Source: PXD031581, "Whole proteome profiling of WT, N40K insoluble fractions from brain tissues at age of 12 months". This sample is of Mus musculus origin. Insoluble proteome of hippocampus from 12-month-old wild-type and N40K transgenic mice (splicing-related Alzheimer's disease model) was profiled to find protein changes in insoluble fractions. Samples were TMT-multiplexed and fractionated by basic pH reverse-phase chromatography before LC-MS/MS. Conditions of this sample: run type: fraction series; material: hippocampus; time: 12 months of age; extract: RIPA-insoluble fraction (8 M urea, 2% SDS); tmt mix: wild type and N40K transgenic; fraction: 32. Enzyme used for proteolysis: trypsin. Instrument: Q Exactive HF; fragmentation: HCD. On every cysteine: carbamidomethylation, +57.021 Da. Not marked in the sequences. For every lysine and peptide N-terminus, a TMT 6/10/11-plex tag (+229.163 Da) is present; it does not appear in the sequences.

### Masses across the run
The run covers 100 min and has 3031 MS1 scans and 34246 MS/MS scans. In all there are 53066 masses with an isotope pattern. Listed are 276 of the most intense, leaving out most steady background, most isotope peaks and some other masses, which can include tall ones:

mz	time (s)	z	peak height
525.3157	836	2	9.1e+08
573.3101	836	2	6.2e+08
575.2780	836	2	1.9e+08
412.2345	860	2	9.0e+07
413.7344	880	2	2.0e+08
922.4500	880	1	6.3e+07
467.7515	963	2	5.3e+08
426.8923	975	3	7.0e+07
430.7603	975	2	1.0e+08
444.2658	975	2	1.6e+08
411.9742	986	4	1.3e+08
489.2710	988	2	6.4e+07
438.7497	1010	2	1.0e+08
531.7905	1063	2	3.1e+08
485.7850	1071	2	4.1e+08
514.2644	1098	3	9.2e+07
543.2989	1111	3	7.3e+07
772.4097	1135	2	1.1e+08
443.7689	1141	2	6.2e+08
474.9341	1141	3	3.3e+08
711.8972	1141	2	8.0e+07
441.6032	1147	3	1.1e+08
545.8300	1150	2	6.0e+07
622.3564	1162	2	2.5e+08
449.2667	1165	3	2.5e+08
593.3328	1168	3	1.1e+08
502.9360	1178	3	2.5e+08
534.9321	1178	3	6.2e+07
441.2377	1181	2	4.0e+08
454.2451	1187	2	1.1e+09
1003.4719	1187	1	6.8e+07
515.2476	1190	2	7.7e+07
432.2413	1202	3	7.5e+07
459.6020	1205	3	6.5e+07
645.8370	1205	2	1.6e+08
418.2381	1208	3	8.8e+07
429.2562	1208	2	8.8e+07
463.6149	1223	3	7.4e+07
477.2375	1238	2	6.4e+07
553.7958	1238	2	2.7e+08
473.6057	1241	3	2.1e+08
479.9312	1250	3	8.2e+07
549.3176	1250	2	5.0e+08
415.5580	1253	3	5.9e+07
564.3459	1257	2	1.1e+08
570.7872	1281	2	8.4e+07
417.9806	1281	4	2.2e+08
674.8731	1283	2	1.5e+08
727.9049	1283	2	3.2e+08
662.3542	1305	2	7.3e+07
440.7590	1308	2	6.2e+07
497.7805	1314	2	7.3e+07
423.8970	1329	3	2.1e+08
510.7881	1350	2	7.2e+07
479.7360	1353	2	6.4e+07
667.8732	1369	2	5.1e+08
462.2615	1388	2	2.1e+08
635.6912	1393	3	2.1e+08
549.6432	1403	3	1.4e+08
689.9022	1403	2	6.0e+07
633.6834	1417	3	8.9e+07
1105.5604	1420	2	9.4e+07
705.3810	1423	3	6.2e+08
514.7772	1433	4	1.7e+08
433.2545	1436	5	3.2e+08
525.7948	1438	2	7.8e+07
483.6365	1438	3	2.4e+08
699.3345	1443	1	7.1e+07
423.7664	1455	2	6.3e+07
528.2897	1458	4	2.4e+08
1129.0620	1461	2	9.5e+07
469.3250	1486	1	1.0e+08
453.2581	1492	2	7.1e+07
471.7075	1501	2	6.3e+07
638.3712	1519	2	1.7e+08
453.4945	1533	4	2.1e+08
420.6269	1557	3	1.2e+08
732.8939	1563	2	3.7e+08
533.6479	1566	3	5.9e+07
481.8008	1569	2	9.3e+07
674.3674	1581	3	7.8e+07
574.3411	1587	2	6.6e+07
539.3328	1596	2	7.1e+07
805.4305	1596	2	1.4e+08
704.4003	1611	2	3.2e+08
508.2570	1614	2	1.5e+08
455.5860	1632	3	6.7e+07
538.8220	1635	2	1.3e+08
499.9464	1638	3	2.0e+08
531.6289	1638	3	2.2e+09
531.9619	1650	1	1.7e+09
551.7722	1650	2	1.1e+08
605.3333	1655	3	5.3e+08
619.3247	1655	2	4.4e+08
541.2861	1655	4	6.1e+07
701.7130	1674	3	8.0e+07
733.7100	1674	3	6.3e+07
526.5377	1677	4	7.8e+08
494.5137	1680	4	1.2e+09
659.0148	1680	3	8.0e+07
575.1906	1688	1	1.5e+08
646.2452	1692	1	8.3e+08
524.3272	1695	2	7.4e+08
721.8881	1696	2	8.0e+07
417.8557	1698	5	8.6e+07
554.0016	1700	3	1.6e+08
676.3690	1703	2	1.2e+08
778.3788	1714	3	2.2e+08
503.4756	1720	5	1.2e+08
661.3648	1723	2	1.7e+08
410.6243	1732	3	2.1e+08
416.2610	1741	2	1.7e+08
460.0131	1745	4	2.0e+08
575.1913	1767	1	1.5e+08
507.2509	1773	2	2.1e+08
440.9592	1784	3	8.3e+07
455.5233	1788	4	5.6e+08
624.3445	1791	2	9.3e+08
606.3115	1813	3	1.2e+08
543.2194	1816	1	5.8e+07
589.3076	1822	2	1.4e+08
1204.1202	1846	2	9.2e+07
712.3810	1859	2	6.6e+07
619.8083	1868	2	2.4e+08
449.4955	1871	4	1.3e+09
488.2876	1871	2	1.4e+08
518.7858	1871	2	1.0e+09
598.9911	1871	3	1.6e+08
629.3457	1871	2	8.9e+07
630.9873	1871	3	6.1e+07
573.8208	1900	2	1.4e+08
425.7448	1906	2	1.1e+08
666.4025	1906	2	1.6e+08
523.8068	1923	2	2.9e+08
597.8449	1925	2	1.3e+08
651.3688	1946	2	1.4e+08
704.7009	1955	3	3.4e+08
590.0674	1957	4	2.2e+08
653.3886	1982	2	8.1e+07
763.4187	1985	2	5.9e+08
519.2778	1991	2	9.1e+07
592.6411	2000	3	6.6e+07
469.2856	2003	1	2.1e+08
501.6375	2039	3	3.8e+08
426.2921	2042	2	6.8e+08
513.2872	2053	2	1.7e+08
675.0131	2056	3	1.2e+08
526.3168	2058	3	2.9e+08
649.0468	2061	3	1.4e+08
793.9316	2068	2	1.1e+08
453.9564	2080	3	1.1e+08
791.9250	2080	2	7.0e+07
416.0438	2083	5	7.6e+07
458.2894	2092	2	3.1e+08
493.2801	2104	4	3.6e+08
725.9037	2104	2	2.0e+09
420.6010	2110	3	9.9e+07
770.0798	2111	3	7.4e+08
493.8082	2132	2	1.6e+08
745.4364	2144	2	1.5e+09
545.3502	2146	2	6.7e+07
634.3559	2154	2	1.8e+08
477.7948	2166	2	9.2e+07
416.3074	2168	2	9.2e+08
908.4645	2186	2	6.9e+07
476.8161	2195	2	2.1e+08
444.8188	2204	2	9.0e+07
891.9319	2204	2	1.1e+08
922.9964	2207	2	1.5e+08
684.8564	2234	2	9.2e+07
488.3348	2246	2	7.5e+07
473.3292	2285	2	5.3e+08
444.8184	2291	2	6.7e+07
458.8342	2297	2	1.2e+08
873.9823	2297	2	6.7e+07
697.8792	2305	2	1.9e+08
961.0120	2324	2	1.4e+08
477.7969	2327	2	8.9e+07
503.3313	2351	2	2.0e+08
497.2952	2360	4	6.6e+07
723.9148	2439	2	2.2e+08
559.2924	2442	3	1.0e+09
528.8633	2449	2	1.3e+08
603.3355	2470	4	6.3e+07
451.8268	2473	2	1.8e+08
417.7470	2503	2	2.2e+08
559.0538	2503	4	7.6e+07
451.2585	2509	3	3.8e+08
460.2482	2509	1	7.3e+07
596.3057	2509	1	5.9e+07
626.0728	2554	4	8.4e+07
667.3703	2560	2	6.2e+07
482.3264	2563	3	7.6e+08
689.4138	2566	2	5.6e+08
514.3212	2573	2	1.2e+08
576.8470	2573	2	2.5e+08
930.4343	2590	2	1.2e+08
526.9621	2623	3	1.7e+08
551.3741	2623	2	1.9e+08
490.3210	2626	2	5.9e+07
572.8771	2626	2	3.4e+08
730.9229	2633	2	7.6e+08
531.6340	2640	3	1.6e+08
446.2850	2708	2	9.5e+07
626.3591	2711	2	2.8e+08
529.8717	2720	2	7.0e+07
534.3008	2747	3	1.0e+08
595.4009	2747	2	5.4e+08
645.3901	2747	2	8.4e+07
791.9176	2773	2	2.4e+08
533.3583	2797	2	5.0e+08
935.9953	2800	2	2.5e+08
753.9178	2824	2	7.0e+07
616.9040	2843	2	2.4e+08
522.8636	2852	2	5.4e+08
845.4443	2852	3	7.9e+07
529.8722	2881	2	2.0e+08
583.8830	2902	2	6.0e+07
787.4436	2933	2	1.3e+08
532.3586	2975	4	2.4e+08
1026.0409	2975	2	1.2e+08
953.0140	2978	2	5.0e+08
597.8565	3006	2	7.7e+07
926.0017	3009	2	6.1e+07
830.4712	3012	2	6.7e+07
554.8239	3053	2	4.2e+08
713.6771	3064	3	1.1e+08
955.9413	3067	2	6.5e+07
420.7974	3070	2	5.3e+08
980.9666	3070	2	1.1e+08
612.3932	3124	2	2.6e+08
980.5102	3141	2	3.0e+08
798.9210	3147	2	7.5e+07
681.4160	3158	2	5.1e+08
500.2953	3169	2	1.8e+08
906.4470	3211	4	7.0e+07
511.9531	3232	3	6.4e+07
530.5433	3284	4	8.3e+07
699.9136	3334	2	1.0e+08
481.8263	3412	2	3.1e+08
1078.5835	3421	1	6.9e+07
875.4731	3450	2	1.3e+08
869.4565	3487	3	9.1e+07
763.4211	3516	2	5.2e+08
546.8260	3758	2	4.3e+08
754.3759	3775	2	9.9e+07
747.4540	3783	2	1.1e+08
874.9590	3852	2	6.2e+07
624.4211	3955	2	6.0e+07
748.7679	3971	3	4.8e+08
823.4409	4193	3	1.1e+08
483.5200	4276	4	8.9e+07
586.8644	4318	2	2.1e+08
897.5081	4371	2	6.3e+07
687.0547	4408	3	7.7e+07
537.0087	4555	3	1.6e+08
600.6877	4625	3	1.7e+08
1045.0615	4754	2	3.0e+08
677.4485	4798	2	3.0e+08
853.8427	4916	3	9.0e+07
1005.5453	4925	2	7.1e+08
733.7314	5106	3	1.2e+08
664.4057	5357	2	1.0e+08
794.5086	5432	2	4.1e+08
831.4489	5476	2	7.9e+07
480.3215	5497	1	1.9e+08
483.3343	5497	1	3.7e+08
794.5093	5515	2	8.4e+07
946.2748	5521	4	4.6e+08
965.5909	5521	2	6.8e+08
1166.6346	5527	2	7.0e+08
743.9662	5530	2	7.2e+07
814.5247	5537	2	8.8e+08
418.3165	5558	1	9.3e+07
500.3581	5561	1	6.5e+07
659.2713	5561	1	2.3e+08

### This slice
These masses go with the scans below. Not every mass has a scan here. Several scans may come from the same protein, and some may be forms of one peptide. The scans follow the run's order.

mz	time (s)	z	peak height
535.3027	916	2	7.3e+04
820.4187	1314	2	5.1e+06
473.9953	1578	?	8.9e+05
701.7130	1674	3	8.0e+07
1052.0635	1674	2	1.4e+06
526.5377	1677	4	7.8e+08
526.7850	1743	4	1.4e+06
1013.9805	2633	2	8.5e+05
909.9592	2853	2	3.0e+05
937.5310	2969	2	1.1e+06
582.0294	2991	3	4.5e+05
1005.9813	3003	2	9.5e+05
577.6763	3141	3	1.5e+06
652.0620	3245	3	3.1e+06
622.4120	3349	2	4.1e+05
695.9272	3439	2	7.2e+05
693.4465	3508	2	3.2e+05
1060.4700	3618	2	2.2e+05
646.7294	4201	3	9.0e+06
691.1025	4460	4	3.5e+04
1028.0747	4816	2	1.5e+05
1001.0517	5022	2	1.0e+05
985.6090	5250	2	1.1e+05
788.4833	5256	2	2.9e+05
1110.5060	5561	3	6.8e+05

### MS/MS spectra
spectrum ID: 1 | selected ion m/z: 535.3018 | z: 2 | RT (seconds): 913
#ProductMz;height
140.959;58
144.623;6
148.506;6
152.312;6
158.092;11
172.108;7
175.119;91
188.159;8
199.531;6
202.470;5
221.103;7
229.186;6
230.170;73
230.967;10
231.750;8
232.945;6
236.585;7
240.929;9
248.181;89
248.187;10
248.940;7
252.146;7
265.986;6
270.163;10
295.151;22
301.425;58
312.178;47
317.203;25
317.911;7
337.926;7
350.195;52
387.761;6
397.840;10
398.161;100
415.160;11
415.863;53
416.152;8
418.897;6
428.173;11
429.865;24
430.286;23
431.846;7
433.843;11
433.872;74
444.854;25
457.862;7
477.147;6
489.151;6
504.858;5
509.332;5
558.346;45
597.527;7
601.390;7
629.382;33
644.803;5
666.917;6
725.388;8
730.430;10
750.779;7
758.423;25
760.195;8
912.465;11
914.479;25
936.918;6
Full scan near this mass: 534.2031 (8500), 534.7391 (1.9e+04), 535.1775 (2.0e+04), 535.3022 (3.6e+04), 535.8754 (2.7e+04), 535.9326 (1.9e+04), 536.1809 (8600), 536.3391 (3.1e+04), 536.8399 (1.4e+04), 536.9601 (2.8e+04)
Explained peaks:
  175.119 y1 +R
  312.178 y2 +H
  317.203 b1 +S
  430.286 b2 +L
  558.346 b3 +Q
  629.382 b4 +A
  758.423 b5 +E
  158.092 y1-NH3
  295.151 y2-NH3
  601.390 a4
  730.430 a5
  230.170 tag ion
Plausible peptides:
  SLQAEHR 98%
Protein: Cilia- and flagella-associated protein 45 (Cfap45, Q9D9U9)

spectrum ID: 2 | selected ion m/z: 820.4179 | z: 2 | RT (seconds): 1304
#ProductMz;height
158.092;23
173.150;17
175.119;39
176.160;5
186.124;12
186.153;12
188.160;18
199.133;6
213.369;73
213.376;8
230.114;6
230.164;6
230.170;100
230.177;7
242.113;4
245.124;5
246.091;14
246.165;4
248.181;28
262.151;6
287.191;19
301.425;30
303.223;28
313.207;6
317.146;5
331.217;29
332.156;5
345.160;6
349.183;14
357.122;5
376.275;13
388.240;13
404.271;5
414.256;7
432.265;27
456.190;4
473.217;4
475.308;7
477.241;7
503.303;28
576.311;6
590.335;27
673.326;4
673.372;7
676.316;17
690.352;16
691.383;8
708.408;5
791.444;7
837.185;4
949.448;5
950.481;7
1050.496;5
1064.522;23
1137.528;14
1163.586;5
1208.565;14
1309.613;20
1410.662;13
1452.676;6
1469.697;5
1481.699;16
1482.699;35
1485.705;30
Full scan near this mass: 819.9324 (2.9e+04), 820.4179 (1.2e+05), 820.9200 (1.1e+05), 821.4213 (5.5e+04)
Explained peaks:
  175.119 y1 +R
  262.151 y2 +S
  349.183 y3 +S
  477.241 y4 +Q
  576.311 y5 +V
  690.352 y6 +N
  949.448 y8 +QM
  1050.496 y9 +T
  1137.528 y10 +S
  1208.565 y11 +A
  1309.613 y12 +T
  331.217 b1 +T
  432.265 b2 +T
  503.303 b3 +A
  590.335 b4 +S
  691.383 b5 +T
  950.481 b7 +QM
  1064.522 b8 +N
  1163.586 b9 +V
  158.092 y1-NH3
  245.124 y2-NH3
  332.156 y3-NH3
  673.326 y6-NH3
  414.256 b2-H2O
  673.372 b5-H2O
  303.223 a1
  404.271 a2
  475.308 a3
  230.114 int TQ
  246.091 int MN
  317.146 int STQ
  345.160 int MNV
  473.217 int QMNV
  230.170 tag ion
Plausible peptides:
  TTASTQMNVQSSR 99%
Protein: Kinesin-like protein KIF21A (Kif21a, Q9QXL2) (or a close relative)

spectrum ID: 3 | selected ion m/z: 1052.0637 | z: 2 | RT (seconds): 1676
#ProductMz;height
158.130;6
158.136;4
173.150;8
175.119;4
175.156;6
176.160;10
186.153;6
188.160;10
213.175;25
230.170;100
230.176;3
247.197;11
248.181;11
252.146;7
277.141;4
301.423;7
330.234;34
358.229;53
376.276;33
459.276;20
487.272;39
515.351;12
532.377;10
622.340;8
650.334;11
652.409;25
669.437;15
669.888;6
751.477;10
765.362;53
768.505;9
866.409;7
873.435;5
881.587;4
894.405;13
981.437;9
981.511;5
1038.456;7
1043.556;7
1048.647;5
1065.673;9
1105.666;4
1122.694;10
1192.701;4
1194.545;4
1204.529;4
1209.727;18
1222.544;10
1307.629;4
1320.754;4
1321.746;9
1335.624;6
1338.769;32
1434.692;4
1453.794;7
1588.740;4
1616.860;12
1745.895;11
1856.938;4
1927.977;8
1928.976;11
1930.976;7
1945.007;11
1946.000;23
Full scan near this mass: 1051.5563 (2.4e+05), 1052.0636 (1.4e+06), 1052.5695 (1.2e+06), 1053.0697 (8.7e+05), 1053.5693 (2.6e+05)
Explained peaks:
  376.276 y1 +K
  532.377 y2 +R
  669.437 y3 +H
  768.505 y4 +V
  881.587 y5 +I
  1065.673 y7 +PS
  1122.694 y8 +G
  1209.727 y9 +S
  1338.769 y10 +E
  669.888 y10++
  1453.794 y11 +D
  1616.860 y12 +Y
  1745.895 y13 +E
  358.229 b1 +Q
  487.272 b2 +E
  650.334 b3 +Y
  765.362 b4 +D
  894.405 b5 +E
  981.437 b6 +S
  1038.456 b7 +G
  1222.544 b9 +PS
  1335.624 b10 +I
  1434.692 b11 +V
  515.351 y2-NH3
  652.409 y3-NH3
  751.477 y4-NH3
  1048.647 y7-NH3
  1105.666 y8-NH3
  1192.701 y9-NH3
  1320.754 y10-H2O
  1321.746 y10-NH3
  1204.529 b9-H2O
  330.234 a1
  459.276 a2
  622.340 a3
  866.409 a5
  1194.545 a9
  1307.629 a10
  1043.556 precursor-NH3++
  230.170 tag ion
Plausible peptides:
  QEYDESGPSIVHRK 99%
Protein: Actin, cytoplasmic 1 (Actb, P60710) (or a close relative)

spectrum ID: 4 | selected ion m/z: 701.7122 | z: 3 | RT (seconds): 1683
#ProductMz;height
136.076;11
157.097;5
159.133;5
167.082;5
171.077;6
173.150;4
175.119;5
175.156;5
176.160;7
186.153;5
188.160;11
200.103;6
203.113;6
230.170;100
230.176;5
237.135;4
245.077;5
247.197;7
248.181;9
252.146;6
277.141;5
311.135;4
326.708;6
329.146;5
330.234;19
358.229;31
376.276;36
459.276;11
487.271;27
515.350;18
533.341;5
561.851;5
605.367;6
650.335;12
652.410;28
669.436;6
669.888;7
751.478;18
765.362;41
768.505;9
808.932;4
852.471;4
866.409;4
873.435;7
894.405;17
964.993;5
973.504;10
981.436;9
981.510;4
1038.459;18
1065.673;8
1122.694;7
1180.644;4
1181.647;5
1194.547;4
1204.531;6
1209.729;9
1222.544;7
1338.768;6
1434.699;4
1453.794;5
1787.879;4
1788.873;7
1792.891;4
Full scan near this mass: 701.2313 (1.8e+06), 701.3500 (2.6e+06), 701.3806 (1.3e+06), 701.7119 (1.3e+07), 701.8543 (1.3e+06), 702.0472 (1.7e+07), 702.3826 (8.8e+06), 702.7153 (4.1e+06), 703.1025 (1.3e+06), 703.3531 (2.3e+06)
The same neutral mass as scan 3, in a different charge state and at about the same time. Shared peaks include scan 3's y3, y4, y7, y8, y9, y10, y10++ and y11.
Explained peaks:
  376.276 y1 +K
  669.436 y3 +HR
  768.505 y4 +V
  1065.673 y7 +PSI
  533.341 y7++
  1122.694 y8 +G
  561.851 y8++
  1209.729 y9 +S
  605.367 y9++
  1338.768 y10 +E
  669.888 y10++
  1453.794 y11 +D
  808.932 y12++ +Y
  358.229 b1 +Q
  487.271 b2 +E
  650.335 b3 +Y
  765.362 b4 +D
  894.405 b5 +E
  981.436 b6 +S
  1038.459 b7 +G
  1222.544 b9 +PS
  1434.699 b11 +IV
  515.350 y2-NH3
  652.410 y3-NH3
  326.708 y3-NH3++
  751.478 y4-NH3
  1204.531 b9-H2O
  330.234 a1
  459.276 a2
  866.409 a5
  1194.547 a9
  237.135 int VH
  245.077 int DE
  329.146 int SGPS
  136.076 imm(Y)
  230.170 tag ion
Plausible peptides:
  QEYDESGPSIVHRK 99%
Protein: Actin, cytoplasmic 1 (Actb, P60710) (or a close relative)

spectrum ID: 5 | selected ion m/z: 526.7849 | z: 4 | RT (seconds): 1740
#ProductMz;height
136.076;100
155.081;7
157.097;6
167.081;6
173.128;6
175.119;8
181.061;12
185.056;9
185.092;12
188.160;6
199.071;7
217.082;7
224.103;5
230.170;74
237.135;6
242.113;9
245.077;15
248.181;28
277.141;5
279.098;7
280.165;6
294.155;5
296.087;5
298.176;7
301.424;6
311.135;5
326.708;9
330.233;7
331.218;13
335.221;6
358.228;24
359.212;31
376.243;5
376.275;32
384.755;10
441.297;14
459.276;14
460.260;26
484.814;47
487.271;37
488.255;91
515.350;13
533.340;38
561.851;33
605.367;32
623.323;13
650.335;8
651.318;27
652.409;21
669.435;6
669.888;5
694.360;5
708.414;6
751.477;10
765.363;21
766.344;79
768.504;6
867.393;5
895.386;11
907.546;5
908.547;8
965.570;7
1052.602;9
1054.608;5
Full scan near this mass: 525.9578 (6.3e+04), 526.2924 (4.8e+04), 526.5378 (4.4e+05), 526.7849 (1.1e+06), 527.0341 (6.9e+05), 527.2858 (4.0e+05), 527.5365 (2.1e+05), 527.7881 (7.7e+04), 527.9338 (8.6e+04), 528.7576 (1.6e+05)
Relative to scan 4, the neutral mass is about 1.00 Da heavier. Recurring here: that scan's y1, y3, y4, y7++, y8++, y9++ and y10++. Moved by the same mass: scan 4's b2 to 488.255, b3 to 651.318, b4 to 766.344, b5 to 895.386.
Explained peaks:
  376.275 y1 +K
  669.435 y3 +HR
  335.221 y3++
  768.504 y4 +V
  384.755 y4++
  441.297 y5++ +I
  484.814 y6++ +S
  533.340 y7++ +P
  561.851 y8++ +G
  605.367 y9++ +S
  669.888 y10++ +E
  359.212 b1 +Q[Deamidated]
  488.255 b2 +E
  651.318 b3 +Y
  766.344 b4 +D
  895.386 b5 +E
  515.350 y2-NH3
  652.409 y3-NH3
  326.708 y3-NH3++
  751.477 y4-NH3
  376.243 y4-NH3++
  331.218 a1
  460.260 a2
  623.323 a3
  867.393 a5
  155.081 int GP
  157.097 int PS-CO
  167.081 int PS-H2O
  185.092 int PS
  199.071 int ES-H2O
  217.082 int ES
  224.103 int SGP-H2O
  237.135 int VH
  242.113 int SGP
  245.077 int DE
  279.098 int YD
  280.165 int PSI-H2O
  298.176 int PSI
  136.076 imm(Y)
  230.170 tag ion
Plausible peptides:
  Q[Deamidated]EYDESGPSIVHRK 90%
  QEYDESGPSIVHRK as its M+1 isotope 5%
The 1 Da shift has two readings: isotope or deamidation.
Protein: Actin, cytoplasmic 1 (Actb, P60710) (or a close relative)

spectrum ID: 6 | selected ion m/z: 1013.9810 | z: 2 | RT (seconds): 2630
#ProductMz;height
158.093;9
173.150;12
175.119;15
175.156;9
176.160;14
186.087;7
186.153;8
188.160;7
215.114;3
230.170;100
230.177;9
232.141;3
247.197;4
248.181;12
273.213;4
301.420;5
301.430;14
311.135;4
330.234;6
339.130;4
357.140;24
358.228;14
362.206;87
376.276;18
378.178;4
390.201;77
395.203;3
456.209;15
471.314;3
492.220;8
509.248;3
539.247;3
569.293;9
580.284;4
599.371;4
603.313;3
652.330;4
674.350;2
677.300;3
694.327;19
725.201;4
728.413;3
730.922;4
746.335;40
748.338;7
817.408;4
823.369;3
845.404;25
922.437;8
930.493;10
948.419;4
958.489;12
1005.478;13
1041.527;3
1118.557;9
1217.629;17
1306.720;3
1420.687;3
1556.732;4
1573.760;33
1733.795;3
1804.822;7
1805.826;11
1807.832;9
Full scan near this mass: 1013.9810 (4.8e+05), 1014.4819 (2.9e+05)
Explained peaks:
  175.119 y1 +R
  232.141 y2 +G
  395.203 y3 +Y
  509.248 y4 +N
  580.284 y5 +A
  694.327 y6 +N
  823.369 y7 +E
  922.437 y8 +V
  390.201 b1 +C
  746.335 b5
  845.404 b6 +V
  958.489 b7 +I
  158.093 y1-NH3
  215.114 y2-NH3
  378.178 y3-NH3
  492.220 y4-NH3
  677.300 y6-NH3
  1005.478 y9-CH4SO
  1118.557 y10-CH4SO
  1217.629 y11-CH4SO
  1573.760 y15-CH4SO
  1041.527 b8-CH4SO
  362.206 a1
  817.408 a6
  930.493 a7
  186.087 int NA
  357.140 int PGSD
  456.209 int PGSDV
  569.293 int PGSDVI
  230.170 tag ion
Plausible peptides:
  CPGSDVIM[Oxidation]VENANYGR 99%
Protein: Adhesion G protein-coupled receptor L1 (Adgrl1, Q80TR1)

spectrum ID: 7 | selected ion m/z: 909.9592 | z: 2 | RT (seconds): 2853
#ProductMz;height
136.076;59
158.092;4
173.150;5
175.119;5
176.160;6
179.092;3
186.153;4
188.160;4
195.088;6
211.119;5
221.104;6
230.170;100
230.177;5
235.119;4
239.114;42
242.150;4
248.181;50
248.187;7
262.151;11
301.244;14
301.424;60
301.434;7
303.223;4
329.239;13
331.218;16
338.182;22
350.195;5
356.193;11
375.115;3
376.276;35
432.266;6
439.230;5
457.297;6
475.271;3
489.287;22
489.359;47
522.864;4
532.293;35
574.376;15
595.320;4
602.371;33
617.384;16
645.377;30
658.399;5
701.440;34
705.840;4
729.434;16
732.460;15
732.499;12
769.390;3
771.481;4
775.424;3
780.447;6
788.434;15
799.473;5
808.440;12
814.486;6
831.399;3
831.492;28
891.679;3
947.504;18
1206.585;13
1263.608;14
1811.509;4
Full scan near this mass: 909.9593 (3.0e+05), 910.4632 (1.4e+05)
Explained peaks:
  356.193 y3 +HTV
  331.218 b1 +T
  432.266 b2 +T
  489.287 b3 +G
  602.371 b4 +I
  701.440 b5 +V
  947.504 b7 +MD
  1206.585 b10 +SGD
  1263.608 b11 +G
  338.182 y3-H2O
  439.230 y4-H2O
  595.320 y6-H2O
  303.223 a1
  574.376 a4
  375.115 int DSGD
  230.170 tag ion
Plausible peptides:
  TTGIVMDSGDGVTHTV 99%
Protein: Actin, cytoplasmic 1 (Actb, P60710) (or a close relative)

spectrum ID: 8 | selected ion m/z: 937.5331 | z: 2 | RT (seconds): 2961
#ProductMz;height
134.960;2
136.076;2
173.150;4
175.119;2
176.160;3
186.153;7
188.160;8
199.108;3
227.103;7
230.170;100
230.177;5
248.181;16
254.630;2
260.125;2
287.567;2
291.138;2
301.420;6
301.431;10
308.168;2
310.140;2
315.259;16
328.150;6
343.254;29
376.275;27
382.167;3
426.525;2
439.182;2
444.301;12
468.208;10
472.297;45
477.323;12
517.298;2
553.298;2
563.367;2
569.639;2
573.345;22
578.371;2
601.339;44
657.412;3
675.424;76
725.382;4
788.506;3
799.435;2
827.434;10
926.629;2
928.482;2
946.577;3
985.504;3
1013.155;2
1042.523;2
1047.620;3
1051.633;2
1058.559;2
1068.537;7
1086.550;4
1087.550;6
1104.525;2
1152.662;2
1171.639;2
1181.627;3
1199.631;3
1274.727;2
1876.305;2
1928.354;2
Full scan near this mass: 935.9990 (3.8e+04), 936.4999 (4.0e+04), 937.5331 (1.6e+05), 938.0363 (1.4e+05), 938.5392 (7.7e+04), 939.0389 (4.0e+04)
Explained peaks:
  376.275 y1 +K
  477.323 y2 +T
  578.371 y3 +T
  675.424 y4 +P
  788.506 y5 +I
  946.577 y7 +GT
  1047.620 y8 +T
  343.254 b1 +L
  472.297 b2 +E
  601.339 b3 +E
  827.434 b5 +PE
  928.482 b6 +T
  985.504 b7 +G
  1086.550 b8 +T
  1199.631 b9 +I
  657.412 y4-H2O
  1068.537 b8-H2O
  1181.627 b9-H2O
  315.259 a1
  444.301 a2
  573.345 a3
  799.435 a5
  1058.559 a8
  1171.639 a9
  199.108 int PT
  227.103 int EP
  260.125 int TGT
  310.140 int PET-H2O
  328.150 int PET
  230.170 tag ion
Plausible peptides:
  LEEPETGTIPTTK 99%
Protein: a variant or close relative of Cytospin-B (Specc1, Q5SXY1)

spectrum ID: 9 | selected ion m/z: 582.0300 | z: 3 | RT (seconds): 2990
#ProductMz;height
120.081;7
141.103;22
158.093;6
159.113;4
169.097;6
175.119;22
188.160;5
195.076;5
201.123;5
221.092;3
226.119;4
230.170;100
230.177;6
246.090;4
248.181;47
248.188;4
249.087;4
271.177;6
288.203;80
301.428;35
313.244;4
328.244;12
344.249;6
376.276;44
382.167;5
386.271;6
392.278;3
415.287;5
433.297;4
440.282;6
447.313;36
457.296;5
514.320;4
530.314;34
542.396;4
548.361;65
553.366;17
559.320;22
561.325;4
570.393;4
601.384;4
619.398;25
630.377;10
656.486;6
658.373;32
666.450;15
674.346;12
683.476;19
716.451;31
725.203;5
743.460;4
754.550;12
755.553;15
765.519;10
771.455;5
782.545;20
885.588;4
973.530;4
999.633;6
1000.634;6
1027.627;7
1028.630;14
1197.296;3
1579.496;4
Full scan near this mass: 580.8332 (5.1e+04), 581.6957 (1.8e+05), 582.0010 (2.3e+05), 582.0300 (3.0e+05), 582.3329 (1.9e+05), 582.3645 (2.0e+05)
Explained peaks:
  376.276 y1 +K
  447.313 y2 +A
  548.361 y3 +T
  619.398 y4 +A
  716.451 y5 +P
  386.271 b1 +R
  570.393 b3 +AI
  683.476 b4 +L
  782.545 b5 +V
  457.296 b6++ +M
  1027.627 b7 +N
  514.320 b7++
  601.384 y4-H2O
  440.282 b2-NH3
  553.366 b3-NH3
  666.450 b4-NH3
  765.519 b5-NH3
  542.396 a3
  754.550 a5
  999.633 a7
  230.170 tag ion
  755.553 a5 M+1
  1000.634 a7 M+1
  1028.630 b7 M+1
Plausible peptides:
  RAILVMNPATAK as its M+1 isotope 99%
Protein: Glutamate receptor ionotropic, delta-2 (Grid2, Q61625)

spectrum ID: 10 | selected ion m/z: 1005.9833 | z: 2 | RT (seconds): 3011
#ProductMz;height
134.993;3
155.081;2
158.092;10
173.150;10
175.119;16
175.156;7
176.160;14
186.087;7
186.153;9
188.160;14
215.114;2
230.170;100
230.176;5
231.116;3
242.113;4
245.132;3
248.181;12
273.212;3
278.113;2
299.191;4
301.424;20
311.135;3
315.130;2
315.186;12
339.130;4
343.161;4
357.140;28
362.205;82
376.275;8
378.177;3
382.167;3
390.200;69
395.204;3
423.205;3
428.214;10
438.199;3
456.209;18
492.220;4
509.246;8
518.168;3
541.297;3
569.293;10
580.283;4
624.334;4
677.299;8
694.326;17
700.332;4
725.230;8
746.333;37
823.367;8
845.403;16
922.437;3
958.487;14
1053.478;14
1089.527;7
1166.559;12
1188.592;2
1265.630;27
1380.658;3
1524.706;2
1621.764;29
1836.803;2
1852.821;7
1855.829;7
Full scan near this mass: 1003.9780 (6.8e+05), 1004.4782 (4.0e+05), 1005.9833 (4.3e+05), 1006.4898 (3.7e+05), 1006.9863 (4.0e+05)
Relative to scan 6, the neutral mass is about 16.00 Da lighter. Shared peaks include scan 6's b7, y1, y3, y4, y5, y6, y7 and y8.
Explained peaks:
  175.119 y1 +R
  395.204 y3 +YG
  509.246 y4 +N
  580.283 y5 +A
  694.326 y6 +N
  823.367 y7 +E
  922.437 y8 +V
  1053.478 y9 +M
  1166.559 y10 +I
  1265.630 y11 +V
  1380.658 y12 +D
  1524.706 y14 +GS
  1621.764 y15 +P
  390.200 b1 +C
  746.333 b5
  845.403 b6 +V
  958.487 b7 +I
  1089.527 b8 +M
  1188.592 b9 +V
  158.092 y1-NH3
  215.114 y2-NH3
  378.177 y3-NH3
  492.220 y4-NH3
  677.299 y6-NH3
  362.205 a1
  155.081 int PG
  186.087 int NA
  231.116 int MV
  242.113 int PGS
  245.132 int IM
  278.113 int NY
  315.130 int ENA
  343.161 int VEN
  357.140 int PGSD
  456.209 int PGSDV
  569.293 int PGSDVI
  230.170 tag ion
Plausible peptides:
  CPGSDVIMVENANYGR 99%
Protein: Adhesion G protein-coupled receptor L1 (Adgrl1, Q80TR1)

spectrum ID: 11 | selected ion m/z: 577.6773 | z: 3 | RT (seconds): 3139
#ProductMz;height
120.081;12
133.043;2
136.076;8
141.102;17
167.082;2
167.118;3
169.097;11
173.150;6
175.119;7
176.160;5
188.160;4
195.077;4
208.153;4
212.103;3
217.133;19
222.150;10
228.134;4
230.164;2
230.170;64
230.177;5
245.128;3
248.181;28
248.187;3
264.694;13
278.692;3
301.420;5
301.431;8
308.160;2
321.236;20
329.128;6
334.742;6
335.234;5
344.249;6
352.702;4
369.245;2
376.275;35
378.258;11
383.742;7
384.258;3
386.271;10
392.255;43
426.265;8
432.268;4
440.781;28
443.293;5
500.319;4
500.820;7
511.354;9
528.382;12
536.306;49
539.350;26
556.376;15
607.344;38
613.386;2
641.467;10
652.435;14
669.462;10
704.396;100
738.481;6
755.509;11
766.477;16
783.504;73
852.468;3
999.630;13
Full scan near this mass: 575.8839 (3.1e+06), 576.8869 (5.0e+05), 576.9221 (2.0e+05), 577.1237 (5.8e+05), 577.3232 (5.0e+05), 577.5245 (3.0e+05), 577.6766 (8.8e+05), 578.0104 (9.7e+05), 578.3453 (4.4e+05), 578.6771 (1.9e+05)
Explained peaks:
  376.275 y1 +K
  536.306 y2 +C
  607.344 y3 +A
  704.396 y4 +P
  352.702 y4++
  386.271 b1 +R
  443.293 b2 +G
  222.150 b2++
  556.376 b3 +I
  278.692 b3++
  669.462 b4 +I
  335.234 b4++
  783.504 b5 +N
  392.255 b5++
  440.781 b6++ +P
  426.265 b2-NH3
  539.350 b3-NH3
  652.435 b4-NH3
  766.477 b5-NH3
  383.742 b5-NH3++
  432.268 b6-NH3++
  528.382 a3
  641.467 a4
  755.509 a5
  141.102 int PA-CO
  169.097 int PA
  212.103 int NP
  217.133 int PF-CO
  228.134 int IN
  245.128 int PF
  329.128 int PAC
  120.081 imm(F)
  133.043 imm(C(cam))
  230.170 tag ion
Plausible peptides:
  RGIINPFPACK 99%
Protein: Kinesin-like protein KIF21A (Kif21a, Q9QXL2)

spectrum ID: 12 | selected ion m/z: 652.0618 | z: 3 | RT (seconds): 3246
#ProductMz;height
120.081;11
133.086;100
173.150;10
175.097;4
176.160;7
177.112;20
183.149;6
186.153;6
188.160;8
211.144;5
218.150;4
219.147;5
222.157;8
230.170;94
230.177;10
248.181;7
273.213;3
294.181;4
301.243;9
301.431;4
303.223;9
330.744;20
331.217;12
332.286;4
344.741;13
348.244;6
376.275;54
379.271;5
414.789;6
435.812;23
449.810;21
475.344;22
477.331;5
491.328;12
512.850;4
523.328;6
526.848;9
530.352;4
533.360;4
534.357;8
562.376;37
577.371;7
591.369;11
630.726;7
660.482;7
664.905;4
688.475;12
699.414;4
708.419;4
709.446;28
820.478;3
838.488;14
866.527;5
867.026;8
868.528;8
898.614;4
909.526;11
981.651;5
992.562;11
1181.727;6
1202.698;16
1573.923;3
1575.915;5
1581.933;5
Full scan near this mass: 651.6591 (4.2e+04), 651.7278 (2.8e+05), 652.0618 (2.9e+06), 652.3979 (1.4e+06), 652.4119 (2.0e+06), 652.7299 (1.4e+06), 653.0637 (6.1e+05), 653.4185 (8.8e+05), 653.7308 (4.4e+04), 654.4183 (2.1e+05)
Explained peaks:
  376.275 y1 +K
  475.344 y2 +V
  562.376 y3 +S
  709.446 y4 +F
  838.488 y5 +E
  909.526 y6 +A
  331.217 b1 +T
  688.475 b2 +K
  344.741 b2++
  898.614 b4 +PL
  449.810 b4++
  523.328 b5++ +M[Oxidation]
  820.478 y5-H2O
  992.562 y7-CH4SO
  1202.698 y9-CH4SO
  981.651 b5-CH4SO
  1181.727 b7-CH4SO
  303.223 a1
  660.482 a2
  630.726 precursor-CH4SO+++
  120.081 imm(F)
  230.170 tag ion
Plausible peptides:
  TKPLM[Oxidation]AEFSVK 99%
Protein: Inter-alpha-trypsin inhibitor heavy chain H5 (Itih5, Q8BJD1)

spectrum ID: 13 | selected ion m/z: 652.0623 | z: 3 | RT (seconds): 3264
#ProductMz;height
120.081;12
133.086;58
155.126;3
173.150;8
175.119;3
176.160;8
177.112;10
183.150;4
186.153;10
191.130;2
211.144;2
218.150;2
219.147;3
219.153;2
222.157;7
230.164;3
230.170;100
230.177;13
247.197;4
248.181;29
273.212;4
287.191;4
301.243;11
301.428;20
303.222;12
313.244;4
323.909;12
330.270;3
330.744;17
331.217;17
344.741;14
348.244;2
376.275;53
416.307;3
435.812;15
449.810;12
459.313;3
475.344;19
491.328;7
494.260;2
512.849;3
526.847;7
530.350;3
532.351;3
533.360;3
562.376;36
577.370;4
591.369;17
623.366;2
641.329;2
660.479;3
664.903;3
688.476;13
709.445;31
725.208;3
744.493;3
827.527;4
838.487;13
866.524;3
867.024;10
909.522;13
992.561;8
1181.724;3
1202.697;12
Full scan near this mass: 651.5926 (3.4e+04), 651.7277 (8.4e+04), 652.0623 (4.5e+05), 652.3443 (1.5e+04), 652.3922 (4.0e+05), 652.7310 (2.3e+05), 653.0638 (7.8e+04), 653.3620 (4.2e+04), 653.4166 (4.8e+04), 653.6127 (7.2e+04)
The same precursor as scan 12 and at about the same time. Recurring here: that scan's b2++, b4++, y1, y2, y3, y4, y5 and y6.
Explained peaks:
  376.275 y1 +K
  475.344 y2 +V
  562.376 y3 +S
  709.445 y4 +F
  838.487 y5 +E
  909.522 y6 +A
  331.217 b1 +T
  688.476 b2 +K
  344.741 b2++
  449.810 b4++ +PL
  623.366 b7++ +M[Oxidation]AE
  992.561 y7-CH4SO
  1202.697 y9-CH4SO
  1181.724 b7-CH4SO
  303.222 a1
  660.479 a2
  120.081 imm(F)
  230.170 tag ion
Plausible peptides:
  TKPLM[Oxidation]AEFSVK 99%
Protein: Inter-alpha-trypsin inhibitor heavy chain H5 (Itih5, Q8BJD1)

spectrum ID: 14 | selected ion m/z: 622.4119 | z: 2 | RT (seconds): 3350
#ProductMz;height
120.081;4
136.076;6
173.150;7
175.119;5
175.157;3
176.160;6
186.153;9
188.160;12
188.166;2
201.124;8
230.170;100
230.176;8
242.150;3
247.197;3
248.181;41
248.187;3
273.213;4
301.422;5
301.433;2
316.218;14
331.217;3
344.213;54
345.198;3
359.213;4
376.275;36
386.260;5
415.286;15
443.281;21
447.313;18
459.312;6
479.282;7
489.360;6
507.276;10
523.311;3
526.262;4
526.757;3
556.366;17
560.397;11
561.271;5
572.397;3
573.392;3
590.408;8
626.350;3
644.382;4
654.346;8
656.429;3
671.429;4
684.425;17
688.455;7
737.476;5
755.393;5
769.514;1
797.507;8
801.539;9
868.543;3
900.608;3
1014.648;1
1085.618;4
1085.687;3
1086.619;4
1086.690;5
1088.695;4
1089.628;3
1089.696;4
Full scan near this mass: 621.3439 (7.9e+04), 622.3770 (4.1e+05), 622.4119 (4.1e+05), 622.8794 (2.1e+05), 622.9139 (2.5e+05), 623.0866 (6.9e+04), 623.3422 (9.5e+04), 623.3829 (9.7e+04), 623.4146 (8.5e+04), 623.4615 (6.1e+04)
Explained peaks:
  376.275 y1 +K
  447.313 y2 +A
  560.397 y3 +L
  688.455 y4 +Q
  801.539 y5 +L
  900.608 y6 +V
  344.213 b1 +N
  443.281 b2 +V
  556.366 b3 +L
  684.425 b4 +Q
  797.507 b5 +L
  868.543 b6 +A
  671.429 y4-NH3
  316.218 a1
  415.286 a2
  656.429 a4
  769.514 a5
  230.170 tag ion
Plausible peptides:
  NVLQLAK 50%
  NVLQIAK 50%
The sequence fits with Ile and with Leu.
Protein: Ganglioside-induced differentiation-associated protein 2 (Gdap2, Q9DBL2)

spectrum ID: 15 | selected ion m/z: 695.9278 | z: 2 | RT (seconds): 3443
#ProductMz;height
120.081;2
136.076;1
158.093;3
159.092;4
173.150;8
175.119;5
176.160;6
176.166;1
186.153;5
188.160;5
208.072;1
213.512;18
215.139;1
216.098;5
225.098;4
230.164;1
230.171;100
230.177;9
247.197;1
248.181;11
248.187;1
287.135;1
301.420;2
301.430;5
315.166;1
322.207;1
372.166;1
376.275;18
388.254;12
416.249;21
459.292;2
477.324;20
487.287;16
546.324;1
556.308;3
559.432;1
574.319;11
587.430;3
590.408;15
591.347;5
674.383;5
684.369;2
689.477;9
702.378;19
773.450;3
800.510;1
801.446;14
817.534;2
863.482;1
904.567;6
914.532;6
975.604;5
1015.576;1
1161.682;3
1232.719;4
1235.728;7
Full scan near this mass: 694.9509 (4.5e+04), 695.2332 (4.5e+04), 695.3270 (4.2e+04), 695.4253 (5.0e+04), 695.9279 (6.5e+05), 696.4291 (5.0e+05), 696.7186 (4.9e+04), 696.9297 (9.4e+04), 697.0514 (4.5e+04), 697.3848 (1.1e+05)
Explained peaks:
  376.275 y1 +K
  477.324 y2 +T
  590.408 y3 +L
  689.477 y4 +V
  817.534 y5 +Q
  904.567 y6 +S
  975.604 y7 +A
  416.249 b1 +W
  487.287 b2 +A
  574.319 b3 +S
  702.378 b4 +Q
  801.446 b5 +V
  914.532 b6 +L
  1015.576 b7 +T
  800.510 y5-NH3
  556.308 b3-H2O
  684.369 b4-H2O
  388.254 a1
  459.292 a2
  546.324 a3
  674.383 a4
  773.450 a5
  215.139 int LT
  216.098 int SQ
  287.135 int ASQ
  315.166 int SQV
  159.092 imm(W)
  230.171 tag ion
Plausible peptides:
  WASQVLTK 99%
Protein: Cilia- and flagella-associated protein 45 (Cfap45, Q9D9U9)

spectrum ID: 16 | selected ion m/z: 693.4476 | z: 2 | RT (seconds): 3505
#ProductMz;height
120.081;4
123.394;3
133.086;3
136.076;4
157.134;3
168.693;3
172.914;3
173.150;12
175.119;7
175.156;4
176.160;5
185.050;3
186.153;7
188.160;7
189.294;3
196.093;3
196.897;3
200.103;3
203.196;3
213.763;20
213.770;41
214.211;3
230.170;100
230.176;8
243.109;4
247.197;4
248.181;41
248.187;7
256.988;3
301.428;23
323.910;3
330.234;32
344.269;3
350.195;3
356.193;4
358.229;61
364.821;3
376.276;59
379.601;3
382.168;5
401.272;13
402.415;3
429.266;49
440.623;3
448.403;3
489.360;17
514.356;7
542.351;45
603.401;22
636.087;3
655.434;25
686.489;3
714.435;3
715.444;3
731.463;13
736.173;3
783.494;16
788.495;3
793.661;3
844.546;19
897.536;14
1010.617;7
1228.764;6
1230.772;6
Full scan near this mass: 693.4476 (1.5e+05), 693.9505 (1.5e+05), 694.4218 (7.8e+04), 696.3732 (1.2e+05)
Explained peaks:
  376.276 y1 +K
  489.360 y2 +L
  603.401 y3 +N
  731.463 y4 +Q
  844.546 y5 +L
  358.229 b1 +Q
  429.266 b2 +A
  542.351 b3 +L
  655.434 b4 +L
  783.494 b5 +Q
  897.536 b6 +N
  1010.617 b7 +L
  714.435 y4-NH3
  330.234 a1
  401.272 a2
  514.356 a3
  243.109 int QN
  356.193 int LQN
  230.170 tag ion
Plausible peptides:
  QALLQNLK 99%
Protein: Myosin phosphatase Rho-interacting protein (Mprip, Q5SWZ5)

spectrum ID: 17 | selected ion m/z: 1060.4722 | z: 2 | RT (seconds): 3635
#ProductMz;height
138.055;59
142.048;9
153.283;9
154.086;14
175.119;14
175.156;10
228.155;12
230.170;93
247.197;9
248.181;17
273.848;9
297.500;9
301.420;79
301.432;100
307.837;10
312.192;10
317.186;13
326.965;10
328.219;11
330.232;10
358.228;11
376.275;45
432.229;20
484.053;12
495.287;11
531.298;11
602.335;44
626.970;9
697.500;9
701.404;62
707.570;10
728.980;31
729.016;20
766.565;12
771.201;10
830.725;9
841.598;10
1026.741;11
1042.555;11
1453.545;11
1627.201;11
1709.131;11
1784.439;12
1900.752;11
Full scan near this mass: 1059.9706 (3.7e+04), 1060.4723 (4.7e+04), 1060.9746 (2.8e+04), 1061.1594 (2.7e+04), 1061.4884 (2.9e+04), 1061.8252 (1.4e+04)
Explained peaks: none
Plausible peptides: none found

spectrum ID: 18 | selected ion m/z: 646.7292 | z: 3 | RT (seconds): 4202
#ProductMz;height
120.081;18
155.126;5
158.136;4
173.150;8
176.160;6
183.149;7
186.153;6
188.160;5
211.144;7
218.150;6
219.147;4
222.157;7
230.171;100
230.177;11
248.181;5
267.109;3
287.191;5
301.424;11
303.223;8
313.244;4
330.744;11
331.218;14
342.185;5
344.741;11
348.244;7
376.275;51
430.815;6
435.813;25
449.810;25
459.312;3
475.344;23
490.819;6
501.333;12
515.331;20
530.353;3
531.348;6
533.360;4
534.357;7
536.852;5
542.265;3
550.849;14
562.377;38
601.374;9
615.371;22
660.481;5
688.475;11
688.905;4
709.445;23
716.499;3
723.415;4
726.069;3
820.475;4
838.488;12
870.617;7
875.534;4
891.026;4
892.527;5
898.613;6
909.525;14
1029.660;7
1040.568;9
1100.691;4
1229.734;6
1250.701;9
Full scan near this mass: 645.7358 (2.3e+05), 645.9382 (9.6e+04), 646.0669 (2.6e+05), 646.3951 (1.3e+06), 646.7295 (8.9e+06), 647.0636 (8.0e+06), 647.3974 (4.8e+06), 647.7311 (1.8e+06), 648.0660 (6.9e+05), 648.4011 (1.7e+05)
Relative to scan 12, the neutral mass is about 16.00 Da lighter. Shared peaks include scan 12's b4, b4++, y1, y2, y3, y4, y5 and y6. Moved by the same mass, divided by the ion's charge: scan 12's b5++ to 515.331.
Explained peaks:
  376.275 y1 +K
  475.344 y2 +V
  562.377 y3 +S
  709.445 y4 +F
  838.488 y5 +E
  909.525 y6 +A
  1040.568 y7 +M
  1250.701 y9 +PL
  331.218 b1 +T
  688.475 b2 +K
  344.741 b2++
  898.613 b4 +PL
  449.810 b4++
  1029.660 b5 +M
  515.331 b5++
  1100.691 b6 +A
  550.849 b6++
  1229.734 b7 +E
  615.371 b7++
  688.905 b8++ +F
  820.475 y5-H2O
  723.415 b9-H2O++
  303.223 a1
  660.481 a2
  870.617 a4
  183.149 int PL-CO
  211.144 int PL
  342.185 int PLM
  542.265 int PLMAE
  120.081 imm(F)
  230.171 tag ion
Plausible peptides:
  TKPLMAEFSVK 99%
Protein: Inter-alpha-trypsin inhibitor heavy chain H5 (Itih5, Q8BJD1)

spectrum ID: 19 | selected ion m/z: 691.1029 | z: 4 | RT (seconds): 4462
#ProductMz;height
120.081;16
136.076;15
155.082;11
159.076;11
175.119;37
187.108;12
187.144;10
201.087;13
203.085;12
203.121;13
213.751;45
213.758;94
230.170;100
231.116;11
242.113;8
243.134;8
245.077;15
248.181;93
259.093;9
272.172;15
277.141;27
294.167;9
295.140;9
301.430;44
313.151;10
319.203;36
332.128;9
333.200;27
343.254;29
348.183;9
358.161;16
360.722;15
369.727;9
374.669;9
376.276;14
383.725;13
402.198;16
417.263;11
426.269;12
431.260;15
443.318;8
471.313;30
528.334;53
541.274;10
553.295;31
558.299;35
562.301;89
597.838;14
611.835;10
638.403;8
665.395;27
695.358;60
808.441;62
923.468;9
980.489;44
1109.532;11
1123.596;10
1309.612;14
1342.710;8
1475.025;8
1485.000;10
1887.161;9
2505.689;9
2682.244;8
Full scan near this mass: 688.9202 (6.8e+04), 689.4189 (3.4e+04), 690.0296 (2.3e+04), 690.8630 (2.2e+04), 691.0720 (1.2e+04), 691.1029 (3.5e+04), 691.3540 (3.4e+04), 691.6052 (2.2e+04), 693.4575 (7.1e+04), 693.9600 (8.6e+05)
Explained peaks:
  402.198 y5
  558.299 y6 +R
  695.358 y7 +H
  348.183 y7++
  808.441 y8 +I
  923.468 y9 +D
  980.489 y10 +G
  1109.532 y11 +E
  1309.612 y13 +AE
  343.254 b1 +L
  471.313 b2 +Q
  528.334 b3 +G
  665.395 b4 +H
  333.200 b4++
  383.725 b5++ +T
  1123.596 b8 +LED
  562.301 b8++
  611.835 b9++ +V
  541.274 y6-NH3
  431.260 b6-H2O++
  553.295 b8-H2O++
  443.318 a2
  155.082 int PG
  159.076 int SA
  201.087 int AE
  203.085 int MA
  203.121 int VM-CO
  231.116 int VM
  242.113 int PGS
  243.134 int LE
  245.077 int ED
  259.093 int EE
  294.167 int HR
  313.151 int PGSA
  332.128 int MAE
  358.161 int LED
  230.170 tag ion
Plausible peptides:
  LQGHTLEDVVMAEEGDIHRPGSAA 99%
Protein: SAC3 domain-containing protein 1 (Sac3d1, A6H687)

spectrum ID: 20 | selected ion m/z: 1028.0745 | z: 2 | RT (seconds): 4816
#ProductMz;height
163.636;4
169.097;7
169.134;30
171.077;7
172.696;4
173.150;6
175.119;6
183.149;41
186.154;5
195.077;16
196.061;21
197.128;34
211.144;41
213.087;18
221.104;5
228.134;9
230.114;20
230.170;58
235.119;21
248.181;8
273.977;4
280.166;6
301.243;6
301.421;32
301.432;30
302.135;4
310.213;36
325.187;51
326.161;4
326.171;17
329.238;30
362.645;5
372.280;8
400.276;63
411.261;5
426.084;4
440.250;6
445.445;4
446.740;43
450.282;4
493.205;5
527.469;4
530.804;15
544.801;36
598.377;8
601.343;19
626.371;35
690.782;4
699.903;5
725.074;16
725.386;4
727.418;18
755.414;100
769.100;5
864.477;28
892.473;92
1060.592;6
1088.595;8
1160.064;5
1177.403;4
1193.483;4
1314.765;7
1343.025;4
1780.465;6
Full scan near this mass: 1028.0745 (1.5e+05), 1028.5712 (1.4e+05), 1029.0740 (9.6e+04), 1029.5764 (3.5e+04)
Explained peaks:
  230.114 y2 +NP
  440.250 y4 +PL
  329.238 b1 +V
  400.276 b2 +A
  626.371 b4 +PE
  755.414 b5 +E
  892.473 b6 +H
  1088.595 b8 +PV
  544.801 b8++
  601.343 b9++ +L
  1314.765 b10 +L
  213.087 y2-NH3
  325.187 y3-H2O
  326.171 y3-NH3
  301.243 a1
  372.280 a2
  598.377 a4
  727.418 a5
  864.477 a6
  1060.592 a8
  169.097 int AP
  169.134 int PV-CO
  183.149 int PL-CO
  197.128 int PV
  211.144 int PL
  228.134 int LN
  235.119 int HP
  302.135 int TEA
  310.213 int PVL
  493.205 int PEEH
  230.170 tag ion
Plausible peptides:
  VAPEEHPVLLTEAPLNP 99%
Protein: Actin, cytoplasmic 1 (Actb, P60710) (or a close relative)

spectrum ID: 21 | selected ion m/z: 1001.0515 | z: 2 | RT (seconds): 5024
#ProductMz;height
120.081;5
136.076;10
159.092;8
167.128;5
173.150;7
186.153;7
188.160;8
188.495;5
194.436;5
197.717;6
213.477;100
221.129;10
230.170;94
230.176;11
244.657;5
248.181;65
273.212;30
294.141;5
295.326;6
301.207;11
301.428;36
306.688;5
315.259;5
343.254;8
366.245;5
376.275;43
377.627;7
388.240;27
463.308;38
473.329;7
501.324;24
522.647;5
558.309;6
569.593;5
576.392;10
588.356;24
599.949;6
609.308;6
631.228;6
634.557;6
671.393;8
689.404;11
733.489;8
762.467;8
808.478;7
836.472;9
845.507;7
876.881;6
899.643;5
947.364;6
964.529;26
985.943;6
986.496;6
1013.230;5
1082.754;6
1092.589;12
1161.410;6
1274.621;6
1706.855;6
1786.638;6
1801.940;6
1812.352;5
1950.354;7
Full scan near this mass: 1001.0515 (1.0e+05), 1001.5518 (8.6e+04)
Explained peaks:
  376.275 y1 +K
  463.308 y2 +S
  576.392 y3 +I
  762.467 y4 +W
  301.207 b1 +A
  388.240 b2 +S
  501.324 b3 +L
  588.356 b4 +S
  689.404 b5 +T
  836.472 b6 +F
  964.529 b7 +Q
  1092.589 b8 +Q
  845.507 y5-CH4SO
  671.393 b5-H2O
  273.212 a1
  473.329 a3
  808.478 a6
  120.081 imm(F)
  159.092 imm(W)
  230.170 tag ion
Plausible peptides:
  ASLSTFQQM[Oxidation]WISK 98%
Protein: Actin, cytoplasmic 1 (Actb, P60710) (or a close relative)

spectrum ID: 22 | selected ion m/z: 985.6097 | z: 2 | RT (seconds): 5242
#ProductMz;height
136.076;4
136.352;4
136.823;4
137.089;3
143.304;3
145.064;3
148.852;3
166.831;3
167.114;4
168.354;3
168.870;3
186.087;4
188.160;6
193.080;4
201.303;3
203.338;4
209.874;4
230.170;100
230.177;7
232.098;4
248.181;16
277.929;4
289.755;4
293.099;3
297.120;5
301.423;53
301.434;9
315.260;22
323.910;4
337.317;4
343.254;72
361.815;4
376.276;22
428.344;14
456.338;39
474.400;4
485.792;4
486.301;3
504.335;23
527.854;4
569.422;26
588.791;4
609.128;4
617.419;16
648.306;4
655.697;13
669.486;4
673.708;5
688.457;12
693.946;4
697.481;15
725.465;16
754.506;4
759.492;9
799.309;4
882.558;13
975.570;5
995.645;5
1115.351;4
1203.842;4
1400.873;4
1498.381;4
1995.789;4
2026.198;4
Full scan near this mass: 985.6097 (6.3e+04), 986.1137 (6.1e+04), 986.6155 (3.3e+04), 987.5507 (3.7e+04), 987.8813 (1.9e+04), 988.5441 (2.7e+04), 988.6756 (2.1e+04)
Explained peaks:
  376.276 y1 +K
  504.335 y2 +Q
  617.419 y3 +L
  688.457 y4 +A
  759.492 y5 +A
  975.570 y7 +SE
  343.254 b1 +L
  456.338 b2 +I
  569.422 b3 +L
  697.481 b4 +Q
  754.506 b5 +G
  882.558 b6 +Q
  995.645 b7 +L
  315.260 a1
  428.344 a2
  669.486 a4
  186.087 int QG
  230.170 tag ion
Plausible peptides:
  LILQGQLSEAALQK 99%
Protein: Ganglioside-induced differentiation-associated protein 2 (Gdap2, Q9DBL2)

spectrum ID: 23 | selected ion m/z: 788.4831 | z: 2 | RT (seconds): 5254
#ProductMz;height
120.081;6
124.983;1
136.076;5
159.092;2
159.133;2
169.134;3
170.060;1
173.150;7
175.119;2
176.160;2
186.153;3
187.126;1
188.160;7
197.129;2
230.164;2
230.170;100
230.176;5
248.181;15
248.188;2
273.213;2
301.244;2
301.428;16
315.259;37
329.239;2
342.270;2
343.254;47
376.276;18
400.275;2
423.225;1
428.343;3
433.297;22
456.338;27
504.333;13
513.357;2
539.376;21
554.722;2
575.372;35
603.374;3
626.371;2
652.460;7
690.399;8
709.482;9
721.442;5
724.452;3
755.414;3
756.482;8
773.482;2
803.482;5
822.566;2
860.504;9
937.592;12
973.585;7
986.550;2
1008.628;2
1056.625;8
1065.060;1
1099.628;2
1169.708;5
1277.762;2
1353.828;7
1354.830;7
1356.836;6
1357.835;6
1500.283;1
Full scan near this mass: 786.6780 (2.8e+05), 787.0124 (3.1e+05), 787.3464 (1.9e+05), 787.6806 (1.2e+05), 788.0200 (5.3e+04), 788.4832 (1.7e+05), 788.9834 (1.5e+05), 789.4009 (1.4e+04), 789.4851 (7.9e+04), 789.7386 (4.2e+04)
Explained peaks:
  376.276 y1 +K
  433.297 y2 +G
  504.333 y3 +A
  575.372 y4 +A
  690.399 y5 +D
  803.482 y6 +L
  860.504 y7 +G
  973.585 y8 +L
  343.254 b1 +I
  456.338 b2 +L
  603.374 b3 +M[Oxidation]
  773.482 b5 +LG
  1056.625 y9-CH4SO
  1169.708 y10-CH4SO
  539.376 b3-CH4SO
  652.460 b4-CH4SO
  709.482 b5-CH4SO
  822.566 b6-CH4SO
  937.592 b7-CH4SO
  1008.628 b8-CH4SO
  315.259 a1
  428.343 a2
  756.482 precursor-CH4SO++
  230.170 tag ion
Plausible peptides:
  ILM[Oxidation]LGLDAAGK 99%
Protein: ADP-ribosylation factor 6 (Arf6, P62331)

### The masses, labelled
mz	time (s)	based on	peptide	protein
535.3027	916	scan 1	SLQAEHR	Cfap45
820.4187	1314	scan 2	TTASTQMNVQSSR	Kif21a (or a close relative)
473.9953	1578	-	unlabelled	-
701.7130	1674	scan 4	QEYDESGPSIVHRK	Actb (or a close relative)
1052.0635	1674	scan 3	QEYDESGPSIVHRK	Actb (or a close relative)
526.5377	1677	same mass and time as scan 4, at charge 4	QEYDESGPSIVHRK	Actb (or a close relative)
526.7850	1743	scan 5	Q[Deamidated]EYDESGPSIVHRK	Actb (or a close relative)
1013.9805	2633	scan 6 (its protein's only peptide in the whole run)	CPGSDVIM[Oxidation]VENANYGR	Adgrl1 (rests on one peptide)
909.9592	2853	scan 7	TTGIVMDSGDGVTHTV	Actb (or a close relative)
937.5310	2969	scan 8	LEEPETGTIPTTK	a variant or close relative of Specc1
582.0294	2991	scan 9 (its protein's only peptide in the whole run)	RAILVMNPATAK as its M+1 isotope	Grid2 (rests on one peptide)
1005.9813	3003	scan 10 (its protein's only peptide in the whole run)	CPGSDVIMVENANYGR	Adgrl1 (rests on one peptide)
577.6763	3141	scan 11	RGIINPFPACK	Kif21a
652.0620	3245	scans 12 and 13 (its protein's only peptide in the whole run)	TKPLM[Oxidation]AEFSVK	Itih5 (rests on one peptide)
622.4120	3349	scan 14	NVLQLAK (I or L uncertain)	Gdap2
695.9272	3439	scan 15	WASQVLTK	Cfap45
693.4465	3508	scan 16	QALLQNLK	Mprip
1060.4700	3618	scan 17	unlabelled	-
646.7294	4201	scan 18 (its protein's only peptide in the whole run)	TKPLMAEFSVK	Itih5 (rests on one peptide)
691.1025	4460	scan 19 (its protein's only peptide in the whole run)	LQGHTLEDVVMAEEGDIHRPGSAA	Sac3d1 (rests on one peptide)
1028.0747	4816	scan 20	VAPEEHPVLLTEAPLNP	Actb (or a close relative)
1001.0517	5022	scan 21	ASLSTFQQM[Oxidation]WISK	Actb (or a close relative)
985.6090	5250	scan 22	LILQGQLSEAALQK	Gdap2
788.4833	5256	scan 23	ILM[Oxidation]LGLDAAGK	Arf6
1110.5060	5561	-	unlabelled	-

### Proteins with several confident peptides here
- Scans 1 and 15: 2 peptides of Cilia- and flagella-associated protein 45 (Cfap45, Q9D9U9). These scans cover residues 114-121 and 273-279 of its 551 residues.
- Scans 2 and 11: 2 peptides of Kinesin-like protein KIF21A (Kif21a, Q9QXL2). These scans cover residues 213-225 and 1318-1328 of its 1672 residues. 1 of the peptides could also come from a close relative.
- Scans 3, 4, 5, 7, 20 and 21: 4 peptides of Actin, cytoplasmic 1 (Actb, P60710). These scans cover residues 96-112, 148-163 and 347-373 of its 375 residues. Each could also come from a close relative.
- Scans 14 and 22: 2 peptides of Ganglioside-induced differentiation-associated protein 2 (Gdap2, Q9DBL2). These scans cover residues 151-157 and 301-314 of its 498 residues.